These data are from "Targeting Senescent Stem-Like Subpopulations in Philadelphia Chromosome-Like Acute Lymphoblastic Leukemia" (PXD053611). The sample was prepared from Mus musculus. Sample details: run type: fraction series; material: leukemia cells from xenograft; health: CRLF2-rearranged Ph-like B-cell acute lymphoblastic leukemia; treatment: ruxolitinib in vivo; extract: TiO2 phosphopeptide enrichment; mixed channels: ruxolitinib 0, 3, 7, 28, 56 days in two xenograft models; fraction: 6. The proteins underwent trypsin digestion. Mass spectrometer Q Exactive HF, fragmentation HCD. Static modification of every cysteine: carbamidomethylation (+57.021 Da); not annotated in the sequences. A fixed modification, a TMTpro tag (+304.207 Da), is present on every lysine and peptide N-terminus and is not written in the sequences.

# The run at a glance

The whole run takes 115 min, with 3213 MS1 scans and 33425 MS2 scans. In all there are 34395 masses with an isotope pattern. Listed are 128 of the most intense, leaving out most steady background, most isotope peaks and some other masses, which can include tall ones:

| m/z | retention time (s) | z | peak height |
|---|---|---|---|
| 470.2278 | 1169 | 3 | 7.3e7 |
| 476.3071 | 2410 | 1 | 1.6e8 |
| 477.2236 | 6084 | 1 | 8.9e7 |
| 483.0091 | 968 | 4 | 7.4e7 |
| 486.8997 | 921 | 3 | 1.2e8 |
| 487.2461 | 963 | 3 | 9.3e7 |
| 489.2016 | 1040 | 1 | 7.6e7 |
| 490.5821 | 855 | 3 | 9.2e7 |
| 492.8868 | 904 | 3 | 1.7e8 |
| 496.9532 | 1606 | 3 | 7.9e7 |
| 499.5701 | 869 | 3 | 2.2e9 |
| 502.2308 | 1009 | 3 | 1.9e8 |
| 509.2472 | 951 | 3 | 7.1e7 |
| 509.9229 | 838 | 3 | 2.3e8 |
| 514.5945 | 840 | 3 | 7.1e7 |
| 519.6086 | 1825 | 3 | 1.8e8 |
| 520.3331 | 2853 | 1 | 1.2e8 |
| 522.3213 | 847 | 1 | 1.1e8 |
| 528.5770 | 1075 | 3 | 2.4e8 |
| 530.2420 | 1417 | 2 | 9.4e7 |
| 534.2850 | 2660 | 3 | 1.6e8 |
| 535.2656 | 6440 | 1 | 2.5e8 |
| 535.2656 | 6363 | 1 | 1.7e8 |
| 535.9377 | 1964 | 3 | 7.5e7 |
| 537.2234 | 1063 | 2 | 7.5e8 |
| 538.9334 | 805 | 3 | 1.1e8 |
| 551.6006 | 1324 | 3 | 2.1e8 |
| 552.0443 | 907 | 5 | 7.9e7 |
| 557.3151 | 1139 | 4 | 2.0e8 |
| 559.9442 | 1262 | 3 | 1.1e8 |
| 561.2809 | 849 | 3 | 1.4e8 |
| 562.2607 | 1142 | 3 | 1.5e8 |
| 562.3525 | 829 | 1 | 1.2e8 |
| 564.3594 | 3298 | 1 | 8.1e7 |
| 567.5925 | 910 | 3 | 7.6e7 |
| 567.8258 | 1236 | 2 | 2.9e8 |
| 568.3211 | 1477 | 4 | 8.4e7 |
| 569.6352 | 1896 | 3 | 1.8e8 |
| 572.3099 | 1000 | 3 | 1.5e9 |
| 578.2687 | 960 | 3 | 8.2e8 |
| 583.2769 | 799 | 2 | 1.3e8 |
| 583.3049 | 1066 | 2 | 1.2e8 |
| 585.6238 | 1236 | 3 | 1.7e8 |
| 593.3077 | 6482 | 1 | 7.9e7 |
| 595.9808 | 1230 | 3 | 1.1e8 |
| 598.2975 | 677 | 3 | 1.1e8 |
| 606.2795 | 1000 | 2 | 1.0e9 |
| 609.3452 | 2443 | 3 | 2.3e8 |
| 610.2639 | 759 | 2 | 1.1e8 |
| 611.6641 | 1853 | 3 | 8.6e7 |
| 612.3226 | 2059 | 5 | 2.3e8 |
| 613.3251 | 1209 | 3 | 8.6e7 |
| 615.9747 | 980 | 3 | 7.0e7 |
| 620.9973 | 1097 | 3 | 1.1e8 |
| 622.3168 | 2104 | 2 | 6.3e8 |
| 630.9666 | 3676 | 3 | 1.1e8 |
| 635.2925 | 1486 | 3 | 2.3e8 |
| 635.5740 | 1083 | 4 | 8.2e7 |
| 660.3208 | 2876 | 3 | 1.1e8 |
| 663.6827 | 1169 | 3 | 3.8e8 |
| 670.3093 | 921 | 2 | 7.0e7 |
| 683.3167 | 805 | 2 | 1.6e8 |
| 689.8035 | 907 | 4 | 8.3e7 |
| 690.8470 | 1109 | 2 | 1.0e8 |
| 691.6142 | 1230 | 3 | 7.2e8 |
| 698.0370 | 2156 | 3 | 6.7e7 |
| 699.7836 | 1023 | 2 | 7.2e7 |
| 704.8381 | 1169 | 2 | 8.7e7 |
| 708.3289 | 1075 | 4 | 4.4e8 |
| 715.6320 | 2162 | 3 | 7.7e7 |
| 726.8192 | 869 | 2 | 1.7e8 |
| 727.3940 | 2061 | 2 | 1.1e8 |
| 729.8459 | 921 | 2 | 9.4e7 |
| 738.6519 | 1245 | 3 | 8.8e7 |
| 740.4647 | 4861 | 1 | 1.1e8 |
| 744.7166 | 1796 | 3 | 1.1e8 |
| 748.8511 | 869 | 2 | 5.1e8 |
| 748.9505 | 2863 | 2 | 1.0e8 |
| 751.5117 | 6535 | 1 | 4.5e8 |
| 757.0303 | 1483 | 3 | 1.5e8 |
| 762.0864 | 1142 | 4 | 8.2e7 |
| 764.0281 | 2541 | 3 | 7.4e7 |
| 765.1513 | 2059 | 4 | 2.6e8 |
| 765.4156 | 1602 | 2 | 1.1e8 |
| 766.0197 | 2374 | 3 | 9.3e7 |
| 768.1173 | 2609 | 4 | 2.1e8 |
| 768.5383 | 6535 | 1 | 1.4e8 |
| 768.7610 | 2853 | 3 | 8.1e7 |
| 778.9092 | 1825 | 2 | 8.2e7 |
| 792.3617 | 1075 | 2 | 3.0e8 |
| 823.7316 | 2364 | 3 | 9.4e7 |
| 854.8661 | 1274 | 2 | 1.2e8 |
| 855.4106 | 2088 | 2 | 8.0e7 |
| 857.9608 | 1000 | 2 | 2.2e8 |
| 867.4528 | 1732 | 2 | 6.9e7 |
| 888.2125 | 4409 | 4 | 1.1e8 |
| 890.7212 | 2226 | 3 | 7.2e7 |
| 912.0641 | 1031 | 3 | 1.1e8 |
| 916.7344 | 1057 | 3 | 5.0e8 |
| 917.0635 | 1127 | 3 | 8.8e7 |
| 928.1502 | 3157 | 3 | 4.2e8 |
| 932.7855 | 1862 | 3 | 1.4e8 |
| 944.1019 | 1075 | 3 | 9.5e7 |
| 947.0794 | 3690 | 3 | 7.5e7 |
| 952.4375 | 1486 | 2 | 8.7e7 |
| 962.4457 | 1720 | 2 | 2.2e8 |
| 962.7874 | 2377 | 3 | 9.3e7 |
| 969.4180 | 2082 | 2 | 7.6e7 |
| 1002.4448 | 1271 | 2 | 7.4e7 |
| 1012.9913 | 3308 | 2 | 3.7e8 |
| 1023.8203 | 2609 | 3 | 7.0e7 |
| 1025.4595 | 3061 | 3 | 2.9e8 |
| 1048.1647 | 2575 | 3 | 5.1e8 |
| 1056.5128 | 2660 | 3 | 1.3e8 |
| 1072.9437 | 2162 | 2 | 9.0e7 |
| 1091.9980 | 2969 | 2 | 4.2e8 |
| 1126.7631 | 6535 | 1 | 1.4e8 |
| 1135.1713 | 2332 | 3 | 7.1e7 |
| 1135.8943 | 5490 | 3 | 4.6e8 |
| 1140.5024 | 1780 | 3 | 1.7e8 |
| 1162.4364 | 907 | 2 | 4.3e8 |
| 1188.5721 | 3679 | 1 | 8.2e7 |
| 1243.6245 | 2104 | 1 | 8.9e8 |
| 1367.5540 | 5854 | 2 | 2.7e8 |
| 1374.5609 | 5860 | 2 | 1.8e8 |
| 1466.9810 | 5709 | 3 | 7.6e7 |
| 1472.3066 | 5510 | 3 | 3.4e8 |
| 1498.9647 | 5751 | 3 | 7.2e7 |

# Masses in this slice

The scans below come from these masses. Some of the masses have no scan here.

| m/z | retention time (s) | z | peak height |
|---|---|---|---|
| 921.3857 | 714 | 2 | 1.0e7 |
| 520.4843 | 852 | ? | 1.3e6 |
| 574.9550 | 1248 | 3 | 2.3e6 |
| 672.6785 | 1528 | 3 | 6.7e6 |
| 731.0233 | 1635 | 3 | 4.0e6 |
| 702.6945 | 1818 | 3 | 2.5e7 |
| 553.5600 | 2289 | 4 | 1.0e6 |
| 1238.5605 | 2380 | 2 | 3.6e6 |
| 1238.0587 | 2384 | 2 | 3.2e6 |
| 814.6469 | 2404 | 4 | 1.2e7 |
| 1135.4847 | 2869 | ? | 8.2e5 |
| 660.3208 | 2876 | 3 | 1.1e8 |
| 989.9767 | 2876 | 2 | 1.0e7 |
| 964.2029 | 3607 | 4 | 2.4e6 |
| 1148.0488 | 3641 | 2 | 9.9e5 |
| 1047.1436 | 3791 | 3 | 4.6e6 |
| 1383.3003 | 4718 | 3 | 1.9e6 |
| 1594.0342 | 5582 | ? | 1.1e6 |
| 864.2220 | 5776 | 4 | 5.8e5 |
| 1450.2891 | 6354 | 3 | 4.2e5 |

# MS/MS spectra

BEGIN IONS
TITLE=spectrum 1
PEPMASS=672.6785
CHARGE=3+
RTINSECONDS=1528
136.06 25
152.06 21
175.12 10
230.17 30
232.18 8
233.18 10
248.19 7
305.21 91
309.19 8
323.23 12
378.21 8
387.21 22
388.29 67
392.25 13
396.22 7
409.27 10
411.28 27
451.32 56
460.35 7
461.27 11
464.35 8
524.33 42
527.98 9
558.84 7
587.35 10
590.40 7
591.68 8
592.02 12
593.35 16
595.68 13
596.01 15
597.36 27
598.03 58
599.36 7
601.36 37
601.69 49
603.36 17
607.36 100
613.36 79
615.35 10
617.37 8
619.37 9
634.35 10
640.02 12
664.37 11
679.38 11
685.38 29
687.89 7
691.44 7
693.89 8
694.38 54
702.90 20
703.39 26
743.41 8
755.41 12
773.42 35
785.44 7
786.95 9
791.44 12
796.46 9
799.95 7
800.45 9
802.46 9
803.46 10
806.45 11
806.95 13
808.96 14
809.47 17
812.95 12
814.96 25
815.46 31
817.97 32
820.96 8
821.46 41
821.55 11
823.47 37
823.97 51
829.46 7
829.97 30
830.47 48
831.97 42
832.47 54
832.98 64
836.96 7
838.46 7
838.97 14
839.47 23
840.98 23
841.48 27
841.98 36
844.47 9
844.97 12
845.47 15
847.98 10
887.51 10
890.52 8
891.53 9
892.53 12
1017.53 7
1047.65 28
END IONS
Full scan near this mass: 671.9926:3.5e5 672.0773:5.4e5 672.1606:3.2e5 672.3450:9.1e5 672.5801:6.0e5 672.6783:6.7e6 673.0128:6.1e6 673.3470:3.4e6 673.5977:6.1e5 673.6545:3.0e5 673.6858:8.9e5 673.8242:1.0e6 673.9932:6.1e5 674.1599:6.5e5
Marked peaks: 451.32 is y1 +K, 821.55 is y4 +LTR, 411.28 is y4^2, 1047.65 is y6 +PE, 524.33 is y6^2, 392.25 is b1 +S, 590.40 is y2-NH3, 691.44 is y3-NH3, 558.84 is y7-H3PO4^2, 461.27 is b2-H3PO4, 617.37 is b3-H3PO4, 309.19 is b3-H3PO4^2, 640.02 is precursor-H3PO4^3, 305.21 is cleaved tag
ID: SS(+79.97)RSS(+79.97)PELTRK 75% / SSRS(+79.97)S(+79.97)PELTRK 5%

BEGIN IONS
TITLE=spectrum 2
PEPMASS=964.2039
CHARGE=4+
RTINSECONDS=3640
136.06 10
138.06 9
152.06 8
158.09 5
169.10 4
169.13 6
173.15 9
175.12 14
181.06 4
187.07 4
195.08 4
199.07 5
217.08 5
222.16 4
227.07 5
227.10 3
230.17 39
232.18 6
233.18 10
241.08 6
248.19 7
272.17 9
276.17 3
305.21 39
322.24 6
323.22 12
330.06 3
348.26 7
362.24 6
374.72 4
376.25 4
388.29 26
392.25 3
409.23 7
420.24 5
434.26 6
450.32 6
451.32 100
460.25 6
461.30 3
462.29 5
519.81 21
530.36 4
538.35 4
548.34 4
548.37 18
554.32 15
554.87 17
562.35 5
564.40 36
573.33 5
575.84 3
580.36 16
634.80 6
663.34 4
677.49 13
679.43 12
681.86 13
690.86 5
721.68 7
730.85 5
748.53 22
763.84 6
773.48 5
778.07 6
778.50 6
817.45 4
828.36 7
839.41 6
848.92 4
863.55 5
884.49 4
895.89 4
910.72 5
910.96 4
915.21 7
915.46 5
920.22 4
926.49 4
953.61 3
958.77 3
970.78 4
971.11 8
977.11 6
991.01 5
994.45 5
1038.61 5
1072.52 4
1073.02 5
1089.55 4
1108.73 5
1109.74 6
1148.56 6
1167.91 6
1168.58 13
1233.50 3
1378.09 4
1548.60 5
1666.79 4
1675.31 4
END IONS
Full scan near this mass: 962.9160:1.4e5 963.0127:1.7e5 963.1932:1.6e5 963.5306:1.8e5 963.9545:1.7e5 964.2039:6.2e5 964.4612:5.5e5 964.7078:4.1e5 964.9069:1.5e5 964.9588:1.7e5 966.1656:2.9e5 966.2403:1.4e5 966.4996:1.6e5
Marked peaks: 451.32 is y1 +K, 564.40 is y2 +L, 677.49 is y3 +L, 748.53 is y4 +A, 863.55 is y5 +D, 926.49 is y14^2, 991.01 is y15^2 +E, 1148.56 is y18^2 +AED, 362.24 is b1 +G, 462.29 is b3^2 +KE, 1038.61 is b4 +D, 519.81 is b4^2, 554.32 is b5-H3PO4^2, 730.85 is b8-H3PO4^2, 305.21 is cleaved tag
ID: GKEDS(+79.97)AS(+79.97)DAEDESRAESQENSDALLK 85%

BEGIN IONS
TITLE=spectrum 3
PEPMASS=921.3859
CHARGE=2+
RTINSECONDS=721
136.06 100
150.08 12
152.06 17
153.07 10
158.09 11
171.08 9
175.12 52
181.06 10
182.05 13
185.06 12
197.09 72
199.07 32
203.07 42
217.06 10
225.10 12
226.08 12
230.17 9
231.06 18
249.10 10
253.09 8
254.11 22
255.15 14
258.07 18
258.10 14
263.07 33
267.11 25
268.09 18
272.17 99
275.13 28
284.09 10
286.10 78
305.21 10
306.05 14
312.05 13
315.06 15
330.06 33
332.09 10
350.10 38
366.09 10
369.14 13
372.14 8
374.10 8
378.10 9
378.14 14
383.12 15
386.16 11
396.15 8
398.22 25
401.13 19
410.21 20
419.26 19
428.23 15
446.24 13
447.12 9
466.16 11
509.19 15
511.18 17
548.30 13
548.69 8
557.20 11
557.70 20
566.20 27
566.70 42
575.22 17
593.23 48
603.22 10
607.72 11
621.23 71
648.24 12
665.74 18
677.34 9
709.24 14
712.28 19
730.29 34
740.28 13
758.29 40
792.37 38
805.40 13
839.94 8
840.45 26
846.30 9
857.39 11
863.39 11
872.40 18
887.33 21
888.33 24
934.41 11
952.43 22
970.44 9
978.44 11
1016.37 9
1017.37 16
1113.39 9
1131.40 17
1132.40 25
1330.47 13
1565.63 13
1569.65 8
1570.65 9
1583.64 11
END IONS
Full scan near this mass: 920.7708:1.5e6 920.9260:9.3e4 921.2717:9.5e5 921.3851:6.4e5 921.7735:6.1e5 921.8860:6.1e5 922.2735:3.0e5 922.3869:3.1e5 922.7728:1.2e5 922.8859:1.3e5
Marked peaks: 175.12 is y1 +R, 272.17 is y2 +P, 419.26 is b1 +N, 548.30 is b2 +E, 677.34 is b3 +E, 792.37 is b4 +D, 978.44 is b6 +EG, 158.09 is y1-NH3, 255.15 is y2-NH3, 428.23 is y4-H3PO4, 952.43 is y9-H3PO4, 872.40 is precursor-H3PO4^2, 305.21 is cleaved tag
ID: NEEDEGHSNSS(+79.97)PR 55% / NEEDEGHS(+79.97)NSSPR 40%

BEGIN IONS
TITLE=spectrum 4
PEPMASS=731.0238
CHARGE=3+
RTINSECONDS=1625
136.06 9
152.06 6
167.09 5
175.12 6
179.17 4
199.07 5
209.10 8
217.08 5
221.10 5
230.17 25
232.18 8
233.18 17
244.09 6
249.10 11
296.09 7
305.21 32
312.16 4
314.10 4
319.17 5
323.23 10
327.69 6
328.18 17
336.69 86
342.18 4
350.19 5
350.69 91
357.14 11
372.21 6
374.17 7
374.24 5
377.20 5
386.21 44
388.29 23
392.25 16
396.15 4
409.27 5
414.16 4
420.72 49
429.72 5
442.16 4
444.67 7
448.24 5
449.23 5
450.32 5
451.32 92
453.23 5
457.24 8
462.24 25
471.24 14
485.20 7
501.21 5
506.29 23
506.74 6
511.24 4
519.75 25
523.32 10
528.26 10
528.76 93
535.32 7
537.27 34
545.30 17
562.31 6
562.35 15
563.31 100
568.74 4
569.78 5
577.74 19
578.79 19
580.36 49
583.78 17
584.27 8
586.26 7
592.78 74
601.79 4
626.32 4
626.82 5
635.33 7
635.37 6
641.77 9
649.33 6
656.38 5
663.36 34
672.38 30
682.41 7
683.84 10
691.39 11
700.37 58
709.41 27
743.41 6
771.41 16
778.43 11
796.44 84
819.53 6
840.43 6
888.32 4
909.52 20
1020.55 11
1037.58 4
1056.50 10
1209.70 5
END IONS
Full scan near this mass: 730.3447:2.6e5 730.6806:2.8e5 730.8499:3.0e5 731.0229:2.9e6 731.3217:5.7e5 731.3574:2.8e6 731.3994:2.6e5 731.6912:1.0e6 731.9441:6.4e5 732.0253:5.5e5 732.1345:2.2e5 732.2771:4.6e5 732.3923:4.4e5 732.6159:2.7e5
Marked peaks: 451.32 is y1 +K, 580.36 is y2 +E, 709.41 is y3 +E, 796.44 is y4 +S, 909.52 is y5 +L, 1037.58 is y6 +Q, 392.25 is b1 +S, 506.29 is b2 +N, 563.31 is b3 +G, 700.37 is b4 +H, 350.69 is b4^2, 577.74 is b8^2, 641.77 is b9^2 +Q, 562.35 is y2-H2O, 691.39 is y3-H2O, 778.43 is y4-H2O, 1020.55 is y6-NH3, 545.30 is b3-H2O, 342.18 is b4-NH3^2, 471.24 is b7-H3PO4^2, 1056.50 is b8-H3PO4, 528.76 is b8-H3PO4^2, 568.74 is b8-H2O^2, 592.78 is b9-H3PO4^2, 649.33 is b10-H3PO4^2, 535.32 is a3, 672.38 is a4, 199.07 is int(SE-H2O), 217.08 is int(SE), 244.09 is int(DQ), 305.21 is cleaved tag
ID: SNGHTS(+79.97)ADQLSEEK 65% / SNGHT(+79.97)SADQLSEEK 35%

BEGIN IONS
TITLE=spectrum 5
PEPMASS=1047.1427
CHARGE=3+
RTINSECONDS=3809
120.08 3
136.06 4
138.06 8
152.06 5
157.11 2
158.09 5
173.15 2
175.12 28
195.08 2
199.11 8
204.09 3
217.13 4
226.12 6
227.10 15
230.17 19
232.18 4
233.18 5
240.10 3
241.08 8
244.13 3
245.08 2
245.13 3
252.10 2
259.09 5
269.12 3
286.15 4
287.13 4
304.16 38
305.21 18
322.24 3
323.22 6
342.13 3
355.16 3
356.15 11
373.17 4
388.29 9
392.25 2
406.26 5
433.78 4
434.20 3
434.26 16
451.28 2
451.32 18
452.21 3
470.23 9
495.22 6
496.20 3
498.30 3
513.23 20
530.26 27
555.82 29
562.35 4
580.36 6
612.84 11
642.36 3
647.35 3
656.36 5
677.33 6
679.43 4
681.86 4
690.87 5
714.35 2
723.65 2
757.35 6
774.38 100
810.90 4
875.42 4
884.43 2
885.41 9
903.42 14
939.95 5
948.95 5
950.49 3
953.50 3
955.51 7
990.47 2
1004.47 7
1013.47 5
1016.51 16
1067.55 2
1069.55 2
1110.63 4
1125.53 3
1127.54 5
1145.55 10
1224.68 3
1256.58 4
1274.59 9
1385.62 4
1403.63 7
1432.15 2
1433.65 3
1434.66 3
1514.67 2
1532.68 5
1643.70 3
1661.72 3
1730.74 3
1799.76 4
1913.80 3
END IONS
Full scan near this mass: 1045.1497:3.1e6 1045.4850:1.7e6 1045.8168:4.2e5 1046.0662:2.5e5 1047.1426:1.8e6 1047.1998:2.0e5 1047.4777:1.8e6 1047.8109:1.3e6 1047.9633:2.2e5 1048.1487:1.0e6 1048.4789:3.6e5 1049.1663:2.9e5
Marked peaks: 175.12 is y1 +R, 304.16 is y2 +E, 530.26 is y4 +PE, 677.33 is y5 +F, 774.38 is y6 +P, 903.42 is y7 +E, 452.21 is y7^2, 1016.51 is y8 +I, 1145.55 is y9 +E, 1274.59 is y10 +E, 1403.63 is y11 +E, 1532.68 is y12 +E, 1661.72 is y13 +E, 434.26 is b1 +E, 433.78 is b2^2 +K, 498.30 is b3^2 +E, 1110.63 is b4 +D, 555.82 is b4^2, 1224.68 is b5 +N, 612.84 is b5^2, 656.36 is b6^2 +S, 157.11 is y1-H2O, 158.09 is y1-NH3, 286.15 is y2-H2O, 287.13 is y2-NH3, 513.23 is y4-NH3, 757.35 is y6-NH3, 885.41 is y7-H2O, 1127.54 is y9-H2O, 1256.58 is y10-H2O, 1385.62 is y11-H2O, 1514.67 is y12-H2O, 1643.70 is y13-H2O, 1730.74 is y14-H3PO4, 647.35 is b6-H2O^2, 690.87 is b7-H3PO4^2, 884.43 is b10-H3PO4^2, 948.95 is b11-H3PO4^2, 1013.47 is b12-H3PO4^2, 406.26 is a1, 199.11 is int(EP-CO), 217.13 is int(PF-CO), 227.10 is int(EP), 241.08 is int(EE-H2O), 245.08 is int(ED), 245.13 is int(PF), 259.09 is int(EE), 356.15 is int(PEE), 562.35 is int(KE), 120.08 is imm. F, 305.21 is cleaved tag
ID: EKEDNSS(+79.97)EEEEEIEPFPEER 75% / EKEDNS(+79.97)SEEEEEIEPFPEER 20%

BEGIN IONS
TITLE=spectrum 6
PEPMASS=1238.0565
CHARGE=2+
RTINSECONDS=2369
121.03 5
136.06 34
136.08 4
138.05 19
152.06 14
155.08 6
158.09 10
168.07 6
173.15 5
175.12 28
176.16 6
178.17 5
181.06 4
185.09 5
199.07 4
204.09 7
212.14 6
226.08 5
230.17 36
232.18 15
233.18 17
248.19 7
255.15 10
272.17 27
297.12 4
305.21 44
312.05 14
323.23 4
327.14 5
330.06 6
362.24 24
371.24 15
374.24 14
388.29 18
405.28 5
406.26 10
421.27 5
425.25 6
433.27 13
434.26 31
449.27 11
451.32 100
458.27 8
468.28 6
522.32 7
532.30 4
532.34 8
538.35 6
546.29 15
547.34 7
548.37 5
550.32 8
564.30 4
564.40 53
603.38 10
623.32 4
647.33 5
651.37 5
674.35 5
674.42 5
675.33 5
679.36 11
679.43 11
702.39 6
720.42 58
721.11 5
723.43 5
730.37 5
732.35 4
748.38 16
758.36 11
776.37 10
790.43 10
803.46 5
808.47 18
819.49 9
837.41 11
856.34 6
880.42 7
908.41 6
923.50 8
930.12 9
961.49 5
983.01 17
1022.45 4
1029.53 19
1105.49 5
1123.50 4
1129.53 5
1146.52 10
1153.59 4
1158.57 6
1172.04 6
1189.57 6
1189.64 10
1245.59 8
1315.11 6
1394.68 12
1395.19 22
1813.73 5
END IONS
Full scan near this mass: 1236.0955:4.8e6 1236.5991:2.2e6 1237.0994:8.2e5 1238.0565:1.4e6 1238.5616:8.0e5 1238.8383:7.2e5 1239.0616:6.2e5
Marked peaks: 451.32 is y1 +K, 564.40 is y2 +L, 679.43 is y3 +D, 808.47 is y4 +E, 923.50 is y5 +D, 1153.59 is y7 +TE, 362.24 is b1 +G, 449.27 is b2 +S, 550.32 is b3 +T, 679.36 is b4 +E, 532.30 is b3-H2O, 748.38 is b5-H3PO4, 908.41 is b6-H3PO4, 1022.45 is b7-H3PO4, 1123.50 is b8-H3PO4, 1813.73 is b14-H3PO4, 421.27 is a2, 522.32 is a3, 651.37 is a4, 305.21 is cleaved tag
ID: GSTES(+79.97)CNTTTEDEDLK 95%

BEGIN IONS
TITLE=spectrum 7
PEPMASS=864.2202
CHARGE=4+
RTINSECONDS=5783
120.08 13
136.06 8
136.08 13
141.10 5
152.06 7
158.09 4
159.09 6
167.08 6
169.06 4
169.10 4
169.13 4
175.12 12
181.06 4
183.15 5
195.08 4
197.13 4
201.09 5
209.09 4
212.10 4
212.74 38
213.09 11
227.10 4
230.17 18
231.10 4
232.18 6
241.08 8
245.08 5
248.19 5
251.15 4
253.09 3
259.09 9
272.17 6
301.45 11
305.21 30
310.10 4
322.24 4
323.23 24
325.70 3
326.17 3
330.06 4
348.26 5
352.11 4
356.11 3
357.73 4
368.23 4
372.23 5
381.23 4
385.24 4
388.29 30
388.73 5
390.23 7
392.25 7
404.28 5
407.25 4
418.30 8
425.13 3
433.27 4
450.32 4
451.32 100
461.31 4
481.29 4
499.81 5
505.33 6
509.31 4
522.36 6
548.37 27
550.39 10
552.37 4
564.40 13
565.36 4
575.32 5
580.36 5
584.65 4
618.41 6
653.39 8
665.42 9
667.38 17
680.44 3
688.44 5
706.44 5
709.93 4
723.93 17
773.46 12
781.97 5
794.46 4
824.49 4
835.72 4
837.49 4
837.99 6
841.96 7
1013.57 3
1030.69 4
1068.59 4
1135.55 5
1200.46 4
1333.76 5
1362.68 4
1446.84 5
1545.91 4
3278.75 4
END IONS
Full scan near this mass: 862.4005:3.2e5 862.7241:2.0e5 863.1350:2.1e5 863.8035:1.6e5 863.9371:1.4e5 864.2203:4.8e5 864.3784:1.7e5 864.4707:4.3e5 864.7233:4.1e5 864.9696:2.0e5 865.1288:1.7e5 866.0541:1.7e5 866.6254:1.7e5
Marked peaks: 451.32 is y1 +K, 548.37 is y2 +P, 418.30 is b1 +L, 1333.76 is b8, 667.38 is b8^2, 1446.84 is b9 +I, 723.93 is b9^2, 1545.91 is b10 +V, 773.46 is b10^2, 837.49 is b11^2 +Q, 499.81 is y7-H3PO4^2, 841.96 is y15-H3PO4^2, 136.08 is imm. Y, 159.09 is imm. W, 305.21 is cleaved tag, 837.99 is b11^2 M+1
ID: LIRPEYAWIVQPASGAVSDRPGAS(+79.97)PK 70% / LIRPEYAWIVQPASGAVS(+79.97)DRPGASPK 10% / LIRPEYAWIVQPAS(+79.97)GAVSDRPGASPK 10%

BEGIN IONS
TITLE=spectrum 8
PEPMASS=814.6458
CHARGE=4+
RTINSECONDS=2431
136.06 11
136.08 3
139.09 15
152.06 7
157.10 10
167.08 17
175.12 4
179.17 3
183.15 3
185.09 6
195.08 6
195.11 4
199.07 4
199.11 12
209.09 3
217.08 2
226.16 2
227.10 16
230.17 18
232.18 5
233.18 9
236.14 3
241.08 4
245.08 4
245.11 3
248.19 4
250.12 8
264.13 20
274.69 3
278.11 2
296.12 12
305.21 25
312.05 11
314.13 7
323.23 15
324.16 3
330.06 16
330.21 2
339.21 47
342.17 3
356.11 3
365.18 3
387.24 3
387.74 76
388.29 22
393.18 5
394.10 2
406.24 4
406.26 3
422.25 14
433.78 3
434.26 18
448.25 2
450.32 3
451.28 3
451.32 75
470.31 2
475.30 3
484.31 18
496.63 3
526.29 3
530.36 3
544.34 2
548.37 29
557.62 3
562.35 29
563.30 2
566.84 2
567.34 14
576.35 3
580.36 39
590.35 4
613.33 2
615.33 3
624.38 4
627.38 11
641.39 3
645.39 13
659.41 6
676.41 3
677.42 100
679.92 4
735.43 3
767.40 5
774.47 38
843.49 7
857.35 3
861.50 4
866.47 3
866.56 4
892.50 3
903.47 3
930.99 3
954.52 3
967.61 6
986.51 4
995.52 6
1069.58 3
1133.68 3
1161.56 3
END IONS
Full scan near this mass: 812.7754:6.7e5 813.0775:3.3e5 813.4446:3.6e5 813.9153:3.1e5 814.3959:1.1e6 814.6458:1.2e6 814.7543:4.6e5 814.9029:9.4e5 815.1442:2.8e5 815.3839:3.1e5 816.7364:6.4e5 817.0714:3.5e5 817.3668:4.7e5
Marked peaks: 451.32 is y1 +K, 580.36 is y2 +E, 677.42 is y3 +P, 339.21 is y3^2, 774.47 is y4 +P, 387.74 is y4^2, 562.35 is y2-H2O, 659.41 is y3-H2O, 330.21 is y3-H2O^2, 195.11 is int(PP), 199.11 is int(PE-CO), 209.09 is int(PE-H2O), 227.10 is int(PE), 324.16 is int(PPE), 305.21 is cleaved tag
ID: RT(+79.97)PT(+79.97)M(+15.99)PQEEAAACPPHILPPEK picked at isotope +1 50% / RT(+79.97)PT(+79.97)M(+15.99)PQ(+0.98)EEAAACPPHILPPEK 5%

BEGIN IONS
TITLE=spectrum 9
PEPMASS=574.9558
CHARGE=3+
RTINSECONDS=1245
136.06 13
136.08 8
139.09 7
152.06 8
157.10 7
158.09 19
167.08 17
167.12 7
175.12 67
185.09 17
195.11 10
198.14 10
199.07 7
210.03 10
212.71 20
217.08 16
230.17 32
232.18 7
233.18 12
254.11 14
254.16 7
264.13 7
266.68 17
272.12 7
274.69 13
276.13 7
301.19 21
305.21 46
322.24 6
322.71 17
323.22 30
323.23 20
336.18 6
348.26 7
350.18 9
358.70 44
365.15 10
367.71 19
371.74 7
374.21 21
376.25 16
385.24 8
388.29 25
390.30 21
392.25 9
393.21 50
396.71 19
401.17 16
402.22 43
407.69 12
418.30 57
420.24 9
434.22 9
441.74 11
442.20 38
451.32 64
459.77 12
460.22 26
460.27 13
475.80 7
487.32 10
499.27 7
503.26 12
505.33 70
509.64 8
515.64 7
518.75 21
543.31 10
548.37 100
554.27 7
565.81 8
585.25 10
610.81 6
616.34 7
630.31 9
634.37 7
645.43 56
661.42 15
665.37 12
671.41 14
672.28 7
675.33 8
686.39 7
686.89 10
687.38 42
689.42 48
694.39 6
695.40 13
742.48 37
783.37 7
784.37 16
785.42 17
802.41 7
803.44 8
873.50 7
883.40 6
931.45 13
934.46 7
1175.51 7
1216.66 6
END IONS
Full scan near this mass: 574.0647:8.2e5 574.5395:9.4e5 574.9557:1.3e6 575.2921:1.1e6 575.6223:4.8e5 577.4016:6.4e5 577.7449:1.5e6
Marked peaks: 175.12 is y1 +R, 374.21 is y3 +QA, 503.26 is y4 +E, 616.34 is y5 +L, 687.38 is y6 +A, 802.41 is y7 +D, 931.45 is y8 +E, 1175.51 is y10 +ED, 392.25 is b1 +S, 396.71 is b4^2 +RED, 518.75 is b6^2 +ED, 554.27 is b7^2 +A, 610.81 is b8^2 +L, 675.33 is b9^2 +E, 158.09 is y1-NH3, 305.21 is cleaved tag
ID: SREDEDALEQAR 90%

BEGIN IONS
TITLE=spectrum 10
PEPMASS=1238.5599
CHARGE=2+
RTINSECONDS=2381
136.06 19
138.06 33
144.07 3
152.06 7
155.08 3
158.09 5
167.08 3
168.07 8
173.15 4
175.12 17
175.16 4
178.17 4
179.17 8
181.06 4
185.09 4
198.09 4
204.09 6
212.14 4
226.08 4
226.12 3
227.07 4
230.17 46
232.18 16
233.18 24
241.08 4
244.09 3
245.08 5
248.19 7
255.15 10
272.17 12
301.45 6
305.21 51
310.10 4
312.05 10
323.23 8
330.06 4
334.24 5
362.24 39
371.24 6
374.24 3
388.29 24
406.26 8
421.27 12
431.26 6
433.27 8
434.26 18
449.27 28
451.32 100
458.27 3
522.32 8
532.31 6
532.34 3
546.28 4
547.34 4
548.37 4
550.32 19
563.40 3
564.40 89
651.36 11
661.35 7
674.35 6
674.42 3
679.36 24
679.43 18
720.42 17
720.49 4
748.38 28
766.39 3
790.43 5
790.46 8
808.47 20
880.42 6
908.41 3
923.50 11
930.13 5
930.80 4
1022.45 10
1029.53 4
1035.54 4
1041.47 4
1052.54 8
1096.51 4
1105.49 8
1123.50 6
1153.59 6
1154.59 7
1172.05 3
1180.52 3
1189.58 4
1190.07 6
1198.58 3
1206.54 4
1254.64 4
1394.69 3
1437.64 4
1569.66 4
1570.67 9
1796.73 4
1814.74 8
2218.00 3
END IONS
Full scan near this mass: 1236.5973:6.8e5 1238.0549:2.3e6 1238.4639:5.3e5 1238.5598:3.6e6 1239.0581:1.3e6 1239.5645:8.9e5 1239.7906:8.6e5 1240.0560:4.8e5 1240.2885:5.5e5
Marked peaks: 451.32 is y1 +K, 564.40 is y2 +L, 679.43 is y3 +D, 808.47 is y4 +E, 923.50 is y5 +D, 1052.54 is y6 +E, 1153.59 is y7 +T, 1254.64 is y8 +T, 362.24 is b1 +G, 449.27 is b2 +S, 550.32 is b3 +T, 679.36 is b4 +E, 790.46 is y4-H2O, 431.26 is b2-H2O, 532.31 is b3-H2O, 661.35 is b4-H2O, 748.38 is b5-H3PO4, 908.41 is b6-H3PO4, 1022.45 is b7-H3PO4, 1123.50 is b8-H3PO4, 1569.66 is b12-H3PO4, 334.24 is a1, 421.27 is a2, 522.32 is a3, 651.36 is a4, 227.07 is int(ED-H2O), 245.08 is int(ED), 305.21 is cleaved tag, 1154.59 is y7 M+1, 1570.67 is b12-H3PO4 M+1
ID: GSTES(+79.97)CNTTTEDEDLK picked at isotope +1 65% / GSTESCNT(+79.97)TTEDEDLK picked at isotope +1 30%

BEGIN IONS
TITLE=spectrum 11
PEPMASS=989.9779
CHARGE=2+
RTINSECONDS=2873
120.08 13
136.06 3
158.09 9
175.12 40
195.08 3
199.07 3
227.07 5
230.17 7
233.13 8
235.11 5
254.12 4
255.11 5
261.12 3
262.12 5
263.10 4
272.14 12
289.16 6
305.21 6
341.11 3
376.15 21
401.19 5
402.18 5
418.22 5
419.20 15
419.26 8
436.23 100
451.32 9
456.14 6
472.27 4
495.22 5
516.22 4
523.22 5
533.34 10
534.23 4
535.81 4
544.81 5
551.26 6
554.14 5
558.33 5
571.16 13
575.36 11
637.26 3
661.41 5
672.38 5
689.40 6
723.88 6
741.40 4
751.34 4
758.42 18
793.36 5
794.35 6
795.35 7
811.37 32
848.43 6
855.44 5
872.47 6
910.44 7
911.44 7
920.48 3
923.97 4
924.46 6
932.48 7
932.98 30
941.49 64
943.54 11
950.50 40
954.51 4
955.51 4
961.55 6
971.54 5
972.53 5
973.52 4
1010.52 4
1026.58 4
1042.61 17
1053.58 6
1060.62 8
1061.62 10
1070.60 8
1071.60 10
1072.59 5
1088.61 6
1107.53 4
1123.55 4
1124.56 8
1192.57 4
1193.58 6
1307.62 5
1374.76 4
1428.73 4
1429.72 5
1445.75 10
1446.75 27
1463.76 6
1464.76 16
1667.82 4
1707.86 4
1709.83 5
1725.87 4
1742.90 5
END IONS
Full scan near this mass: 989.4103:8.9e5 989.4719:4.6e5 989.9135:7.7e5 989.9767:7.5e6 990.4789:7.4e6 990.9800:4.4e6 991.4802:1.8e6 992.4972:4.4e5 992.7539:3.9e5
Marked peaks: 175.12 is y1 +R, 289.16 is y2 +N, 436.23 is y3 +F, 551.26 is y4 +D, 811.37 is y6 +PY, 910.44 is y7 +V, 1123.55 is y9 +NV, 419.26 is b1 +N, 575.36 is b2 +R, 689.40 is b3 +N, 158.09 is y1-NH3, 272.14 is y2-NH3, 418.22 is y3-H2O, 419.20 is y3-NH3, 534.23 is y4-NH3, 793.36 is y6-H2O, 794.35 is y6-NH3, 1192.57 is y10-H3PO4, 637.26 is y10-NH3^2, 558.33 is b2-NH3, 672.38 is b3-NH3, 758.42 is b4-H3PO4, 872.47 is b5-H3PO4, 971.54 is b6-H3PO4, 1070.60 is b7-H3PO4, 535.81 is b7-H3PO4^2, 1445.75 is b10-H3PO4, 661.41 is a3, 376.15 is int(PYD), 523.22 is int(PYDF), 120.08 is imm. F, 305.21 is cleaved tag, 911.44 is y7 M+1, 1071.60 is b7-H3PO4 M+1
ID: NRNS(+79.97)NVVPYDFNR 99%

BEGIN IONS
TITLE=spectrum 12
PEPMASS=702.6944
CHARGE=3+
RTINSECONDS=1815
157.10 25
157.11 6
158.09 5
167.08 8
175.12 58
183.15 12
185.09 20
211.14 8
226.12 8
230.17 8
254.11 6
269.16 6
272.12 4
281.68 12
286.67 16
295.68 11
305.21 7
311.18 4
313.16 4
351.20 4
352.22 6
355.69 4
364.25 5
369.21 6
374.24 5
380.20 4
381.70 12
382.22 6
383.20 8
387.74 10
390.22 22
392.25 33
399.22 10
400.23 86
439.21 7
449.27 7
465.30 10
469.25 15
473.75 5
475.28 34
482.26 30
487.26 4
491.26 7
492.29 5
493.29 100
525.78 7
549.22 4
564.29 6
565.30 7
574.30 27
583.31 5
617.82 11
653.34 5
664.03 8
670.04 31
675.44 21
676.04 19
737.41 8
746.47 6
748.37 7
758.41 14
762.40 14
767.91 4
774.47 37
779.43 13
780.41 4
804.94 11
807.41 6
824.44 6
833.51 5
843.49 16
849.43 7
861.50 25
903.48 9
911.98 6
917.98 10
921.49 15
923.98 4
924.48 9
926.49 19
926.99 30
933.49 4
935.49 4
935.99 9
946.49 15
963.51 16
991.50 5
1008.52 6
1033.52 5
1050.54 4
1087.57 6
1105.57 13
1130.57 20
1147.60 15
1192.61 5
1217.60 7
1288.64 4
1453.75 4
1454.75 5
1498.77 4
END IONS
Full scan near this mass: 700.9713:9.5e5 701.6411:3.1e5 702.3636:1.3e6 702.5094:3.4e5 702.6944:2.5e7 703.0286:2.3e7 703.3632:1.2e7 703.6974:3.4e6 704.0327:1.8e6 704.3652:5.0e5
Marked peaks: no ion series assigned
ID: unknown

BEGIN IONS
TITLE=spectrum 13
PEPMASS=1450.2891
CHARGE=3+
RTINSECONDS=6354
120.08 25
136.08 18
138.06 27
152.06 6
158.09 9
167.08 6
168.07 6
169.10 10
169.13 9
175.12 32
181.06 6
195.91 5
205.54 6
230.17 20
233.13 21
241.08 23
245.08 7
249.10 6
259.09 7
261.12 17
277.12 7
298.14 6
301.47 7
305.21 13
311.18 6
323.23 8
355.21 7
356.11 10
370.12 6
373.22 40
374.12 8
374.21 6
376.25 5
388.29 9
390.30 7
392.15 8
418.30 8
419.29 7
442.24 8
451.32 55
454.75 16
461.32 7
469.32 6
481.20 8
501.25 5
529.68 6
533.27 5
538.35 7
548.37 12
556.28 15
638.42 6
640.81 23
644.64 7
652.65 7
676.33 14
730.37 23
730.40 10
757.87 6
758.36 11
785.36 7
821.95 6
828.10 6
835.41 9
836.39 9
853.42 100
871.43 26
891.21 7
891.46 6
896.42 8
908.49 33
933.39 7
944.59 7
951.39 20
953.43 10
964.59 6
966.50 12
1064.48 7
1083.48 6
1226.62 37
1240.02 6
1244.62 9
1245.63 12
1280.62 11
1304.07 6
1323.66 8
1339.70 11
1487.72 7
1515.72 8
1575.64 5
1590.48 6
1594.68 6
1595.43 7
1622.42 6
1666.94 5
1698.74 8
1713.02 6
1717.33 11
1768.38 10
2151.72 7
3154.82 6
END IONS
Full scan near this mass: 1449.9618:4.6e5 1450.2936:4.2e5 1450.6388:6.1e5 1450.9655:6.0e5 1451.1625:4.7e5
Marked peaks: 175.12 is y1 +R, 373.22 is y3 +PT, 951.39 is y8, 1064.48 is y9 +I, 461.32 is b1 +R, 908.49 is b5, 454.75 is b5^2, 1280.62 is b8 +EEN, 640.81 is b8^2, 676.33 is b9^2 +A, 757.87 is b10^2 +Y, 953.43 is b13^2 +FED, 1698.74 is b26^2, 158.09 is y1-NH3, 355.21 is y3-H2O, 442.24 is y4-H3PO4, 556.28 is y5-H3PO4, 853.42 is y8-H3PO4, 933.39 is y8-H2O, 966.50 is y9-H3PO4, 1226.62 is y11-H3PO4, 1339.70 is y12-H3PO4, 1083.48 is y19-H2O^2, 891.46 is b5-NH3, 169.10 is int(PA), 233.13 is int(PY-CO), 241.08 is int(EE-H2O), 245.08 is int(DE), 259.09 is int(EE), 261.12 is int(PY), 277.12 is int(FE), 298.14 is int(PAE), 356.11 is int(DEE-H2O), 374.12 is int(DEE), 374.21 is int(LPY), 392.15 is int(FDE), 120.08 is imm. F, 136.08 is imm. Y, 305.21 is cleaved tag, 758.36 is b10^2 M+1
ID: RANFDEENAYFEDEEEDSSNVDLPYIPAENS(+79.97)PTR picked at isotope +2 50% / RANFDEENAYFEDEEEDSSN(+0.98)VDLPYIPAENS(+79.97)PTR picked at isotope +1 40%

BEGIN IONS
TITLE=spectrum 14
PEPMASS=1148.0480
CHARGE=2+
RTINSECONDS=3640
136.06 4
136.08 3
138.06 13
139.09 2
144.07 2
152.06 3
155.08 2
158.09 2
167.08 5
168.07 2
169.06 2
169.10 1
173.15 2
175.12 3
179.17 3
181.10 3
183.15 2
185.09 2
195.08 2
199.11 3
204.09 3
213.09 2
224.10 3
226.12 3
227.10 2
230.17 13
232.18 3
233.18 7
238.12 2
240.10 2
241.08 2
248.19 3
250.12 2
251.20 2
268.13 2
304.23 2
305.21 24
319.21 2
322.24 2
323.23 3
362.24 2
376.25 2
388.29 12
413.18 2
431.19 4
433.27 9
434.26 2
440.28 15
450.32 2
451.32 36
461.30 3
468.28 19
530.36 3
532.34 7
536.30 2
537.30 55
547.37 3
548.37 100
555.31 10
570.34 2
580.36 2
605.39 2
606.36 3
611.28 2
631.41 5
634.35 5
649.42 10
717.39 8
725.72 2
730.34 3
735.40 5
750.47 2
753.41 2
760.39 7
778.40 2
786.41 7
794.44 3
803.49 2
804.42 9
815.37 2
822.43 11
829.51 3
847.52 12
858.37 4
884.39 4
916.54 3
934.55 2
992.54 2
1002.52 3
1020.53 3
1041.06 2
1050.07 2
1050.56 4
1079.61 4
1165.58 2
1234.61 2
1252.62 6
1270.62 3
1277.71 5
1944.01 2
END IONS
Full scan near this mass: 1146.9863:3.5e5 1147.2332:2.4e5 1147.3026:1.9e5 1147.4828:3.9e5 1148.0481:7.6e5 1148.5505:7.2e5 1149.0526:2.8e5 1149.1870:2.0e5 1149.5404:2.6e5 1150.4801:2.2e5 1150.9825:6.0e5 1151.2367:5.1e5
Marked peaks: 451.32 is y1 +K, 548.37 is y2 +P, 649.42 is y3 +T, 750.47 is y4 +T, 847.52 is y5 +P, 468.28 is b1 +Y, 555.31 is b2 +S, 753.41 is b4 +PT, 530.36 is y2-H2O, 631.41 is y3-H2O, 829.51 is y5-H2O, 916.54 is y6-H3PO4, 1079.61 is y7-H3PO4, 1277.71 is y9-H3PO4, 537.30 is b2-H2O, 634.35 is b3-H2O, 735.40 is b4-H2O, 822.43 is b5-H3PO4, 1020.53 is b7-H3PO4, 440.28 is a1, 167.08 is int(SP-H2O), 181.10 is int(PT-H2O), 185.09 is int(SP), 199.11 is int(PT), 136.08 is imm. Y, 305.21 is cleaved tag
ID: YSPTS(+79.97)PTYS(+79.97)PTTPK 80% / YS(+79.97)PTSPTYS(+79.97)PTTPK 10%

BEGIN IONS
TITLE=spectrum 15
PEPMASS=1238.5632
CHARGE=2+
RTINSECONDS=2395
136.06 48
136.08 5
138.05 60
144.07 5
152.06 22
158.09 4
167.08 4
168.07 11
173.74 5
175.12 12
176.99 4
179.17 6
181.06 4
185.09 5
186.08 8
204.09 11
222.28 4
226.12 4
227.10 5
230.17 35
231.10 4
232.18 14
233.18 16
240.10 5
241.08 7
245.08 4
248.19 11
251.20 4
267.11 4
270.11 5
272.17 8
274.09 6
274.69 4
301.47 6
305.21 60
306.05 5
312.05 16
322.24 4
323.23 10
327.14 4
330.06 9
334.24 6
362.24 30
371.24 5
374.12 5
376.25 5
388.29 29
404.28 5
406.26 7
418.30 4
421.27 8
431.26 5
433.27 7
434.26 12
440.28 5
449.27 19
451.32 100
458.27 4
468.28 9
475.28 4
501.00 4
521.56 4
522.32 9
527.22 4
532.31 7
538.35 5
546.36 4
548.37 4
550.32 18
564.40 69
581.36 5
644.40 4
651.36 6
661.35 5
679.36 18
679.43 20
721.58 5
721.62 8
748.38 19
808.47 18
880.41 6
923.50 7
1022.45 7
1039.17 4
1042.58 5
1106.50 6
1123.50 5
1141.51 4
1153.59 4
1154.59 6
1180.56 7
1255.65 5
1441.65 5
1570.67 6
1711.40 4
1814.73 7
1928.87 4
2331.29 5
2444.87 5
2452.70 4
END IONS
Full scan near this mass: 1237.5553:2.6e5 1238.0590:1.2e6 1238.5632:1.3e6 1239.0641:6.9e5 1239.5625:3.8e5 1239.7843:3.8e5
Marked peaks: 451.32 is y1 +K, 564.40 is y2 +L, 679.43 is y3 +D, 808.47 is y4 +E, 923.50 is y5 +D, 1153.59 is y7 +TE, 362.24 is b1 +G, 449.27 is b2 +S, 550.32 is b3 +T, 679.36 is b4 +E, 1928.87 is y14-H3PO4, 431.26 is b2-H2O, 532.31 is b3-H2O, 661.35 is b4-H2O, 748.38 is b5-H3PO4, 1022.45 is b7-H3PO4, 1123.50 is b8-H3PO4, 334.24 is a1, 421.27 is a2, 522.32 is a3, 651.36 is a4, 374.12 is int(EDE), 305.21 is cleaved tag, 1154.59 is y7 M+1
ID: GSTES(+79.97)CNTTTEDEDLK picked at isotope +1 85% / GSTESCNTT(+79.97)TEDEDLK picked at isotope +1 10%

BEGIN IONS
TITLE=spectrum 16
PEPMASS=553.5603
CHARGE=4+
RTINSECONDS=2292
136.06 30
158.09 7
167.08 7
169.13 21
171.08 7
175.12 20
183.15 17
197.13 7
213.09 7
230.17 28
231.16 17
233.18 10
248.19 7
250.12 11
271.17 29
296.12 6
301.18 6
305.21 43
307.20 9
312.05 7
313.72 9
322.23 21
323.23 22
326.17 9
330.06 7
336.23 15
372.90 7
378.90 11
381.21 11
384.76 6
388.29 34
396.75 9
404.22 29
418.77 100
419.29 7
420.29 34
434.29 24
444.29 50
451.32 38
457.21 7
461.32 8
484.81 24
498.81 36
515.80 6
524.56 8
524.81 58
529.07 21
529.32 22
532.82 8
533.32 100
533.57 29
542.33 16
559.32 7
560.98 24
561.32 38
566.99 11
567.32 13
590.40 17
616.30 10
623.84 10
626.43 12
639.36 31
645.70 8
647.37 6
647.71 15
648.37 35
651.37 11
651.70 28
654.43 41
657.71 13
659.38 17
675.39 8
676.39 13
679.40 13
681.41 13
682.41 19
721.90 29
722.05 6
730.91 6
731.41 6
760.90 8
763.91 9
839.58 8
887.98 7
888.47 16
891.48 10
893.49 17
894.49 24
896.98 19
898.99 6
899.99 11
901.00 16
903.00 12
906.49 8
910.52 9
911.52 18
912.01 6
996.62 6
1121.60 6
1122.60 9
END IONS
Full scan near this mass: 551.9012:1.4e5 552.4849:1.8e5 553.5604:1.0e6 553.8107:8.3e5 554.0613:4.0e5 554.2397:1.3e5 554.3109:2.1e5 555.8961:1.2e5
Marked peaks: 451.32 is y1 +K, 418.77 is y4^2 +TQR, 524.81 is y6^2 +PD, 461.32 is b1 +R, 231.16 is b1^2, 336.23 is b3^2 +PL, 384.76 is b4^2 +P, 434.29 is b5^2 +V, 996.62 is b6 +E, 498.81 is b6^2, 590.40 is y2-NH3, 515.80 is y6-H2O^2, 559.32 is y7-H3PO4^2, 623.84 is y8-H3PO4^2, 721.90 is y10-H3PO4^2, 271.17 is b2-NH3^2, 654.43 is b3-NH3, 533.32 is b7-H3PO4^2, 639.36 is b9-H3PO4^2, 529.07 is precursor-H3PO4^4, 326.17 is int(PVE), 305.21 is cleaved tag, 529.32 is precursor-H3PO4^4 M+1
ID: RPLPVES(+79.97)PDTQRK 99%

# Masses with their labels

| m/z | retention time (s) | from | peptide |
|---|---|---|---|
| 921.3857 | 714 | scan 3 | NEEDEGHSNSS(+79.97)PR (site uncertain) |
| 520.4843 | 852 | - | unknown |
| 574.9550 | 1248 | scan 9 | SREDEDALEQAR |
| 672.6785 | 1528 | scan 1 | SS(+79.97)RSS(+79.97)PELTRK (site uncertain) |
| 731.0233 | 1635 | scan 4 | SNGHTS(+79.97)ADQLSEEK (site uncertain) |
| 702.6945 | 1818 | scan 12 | unknown |
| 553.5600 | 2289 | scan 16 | RPLPVES(+79.97)PDTQRK |
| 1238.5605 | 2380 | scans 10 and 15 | GSTES(+79.97)CNTTTEDEDLK picked at isotope +1 (site uncertain) |
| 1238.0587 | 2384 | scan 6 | GSTES(+79.97)CNTTTEDEDLK |
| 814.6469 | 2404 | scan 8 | RT(+79.97)PT(+79.97)M(+15.99)PQEEAAACPPHILPPEK picked at isotope +1 (only a guess) |
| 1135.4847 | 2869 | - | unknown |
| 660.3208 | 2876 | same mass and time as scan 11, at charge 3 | NRNS(+79.97)NVVPYDFNR |
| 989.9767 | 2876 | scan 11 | NRNS(+79.97)NVVPYDFNR |
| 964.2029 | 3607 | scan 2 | GKEDS(+79.97)AS(+79.97)DAEDESRAESQENSDALLK |
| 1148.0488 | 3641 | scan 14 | YSPTS(+79.97)PTYS(+79.97)PTTPK (site uncertain) |
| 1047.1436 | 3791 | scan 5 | EKEDNSS(+79.97)EEEEEIEPFPEER (site uncertain) |
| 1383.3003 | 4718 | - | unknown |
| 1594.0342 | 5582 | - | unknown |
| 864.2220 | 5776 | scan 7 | LIRPEYAWIVQPASGAVSDRPGAS(+79.97)PK (site uncertain) |
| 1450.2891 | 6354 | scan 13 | RANFDEENAYFEDEEEDSSNVDLPYIPAENS(+79.97)PTR picked at isotope +2 (uncertain) |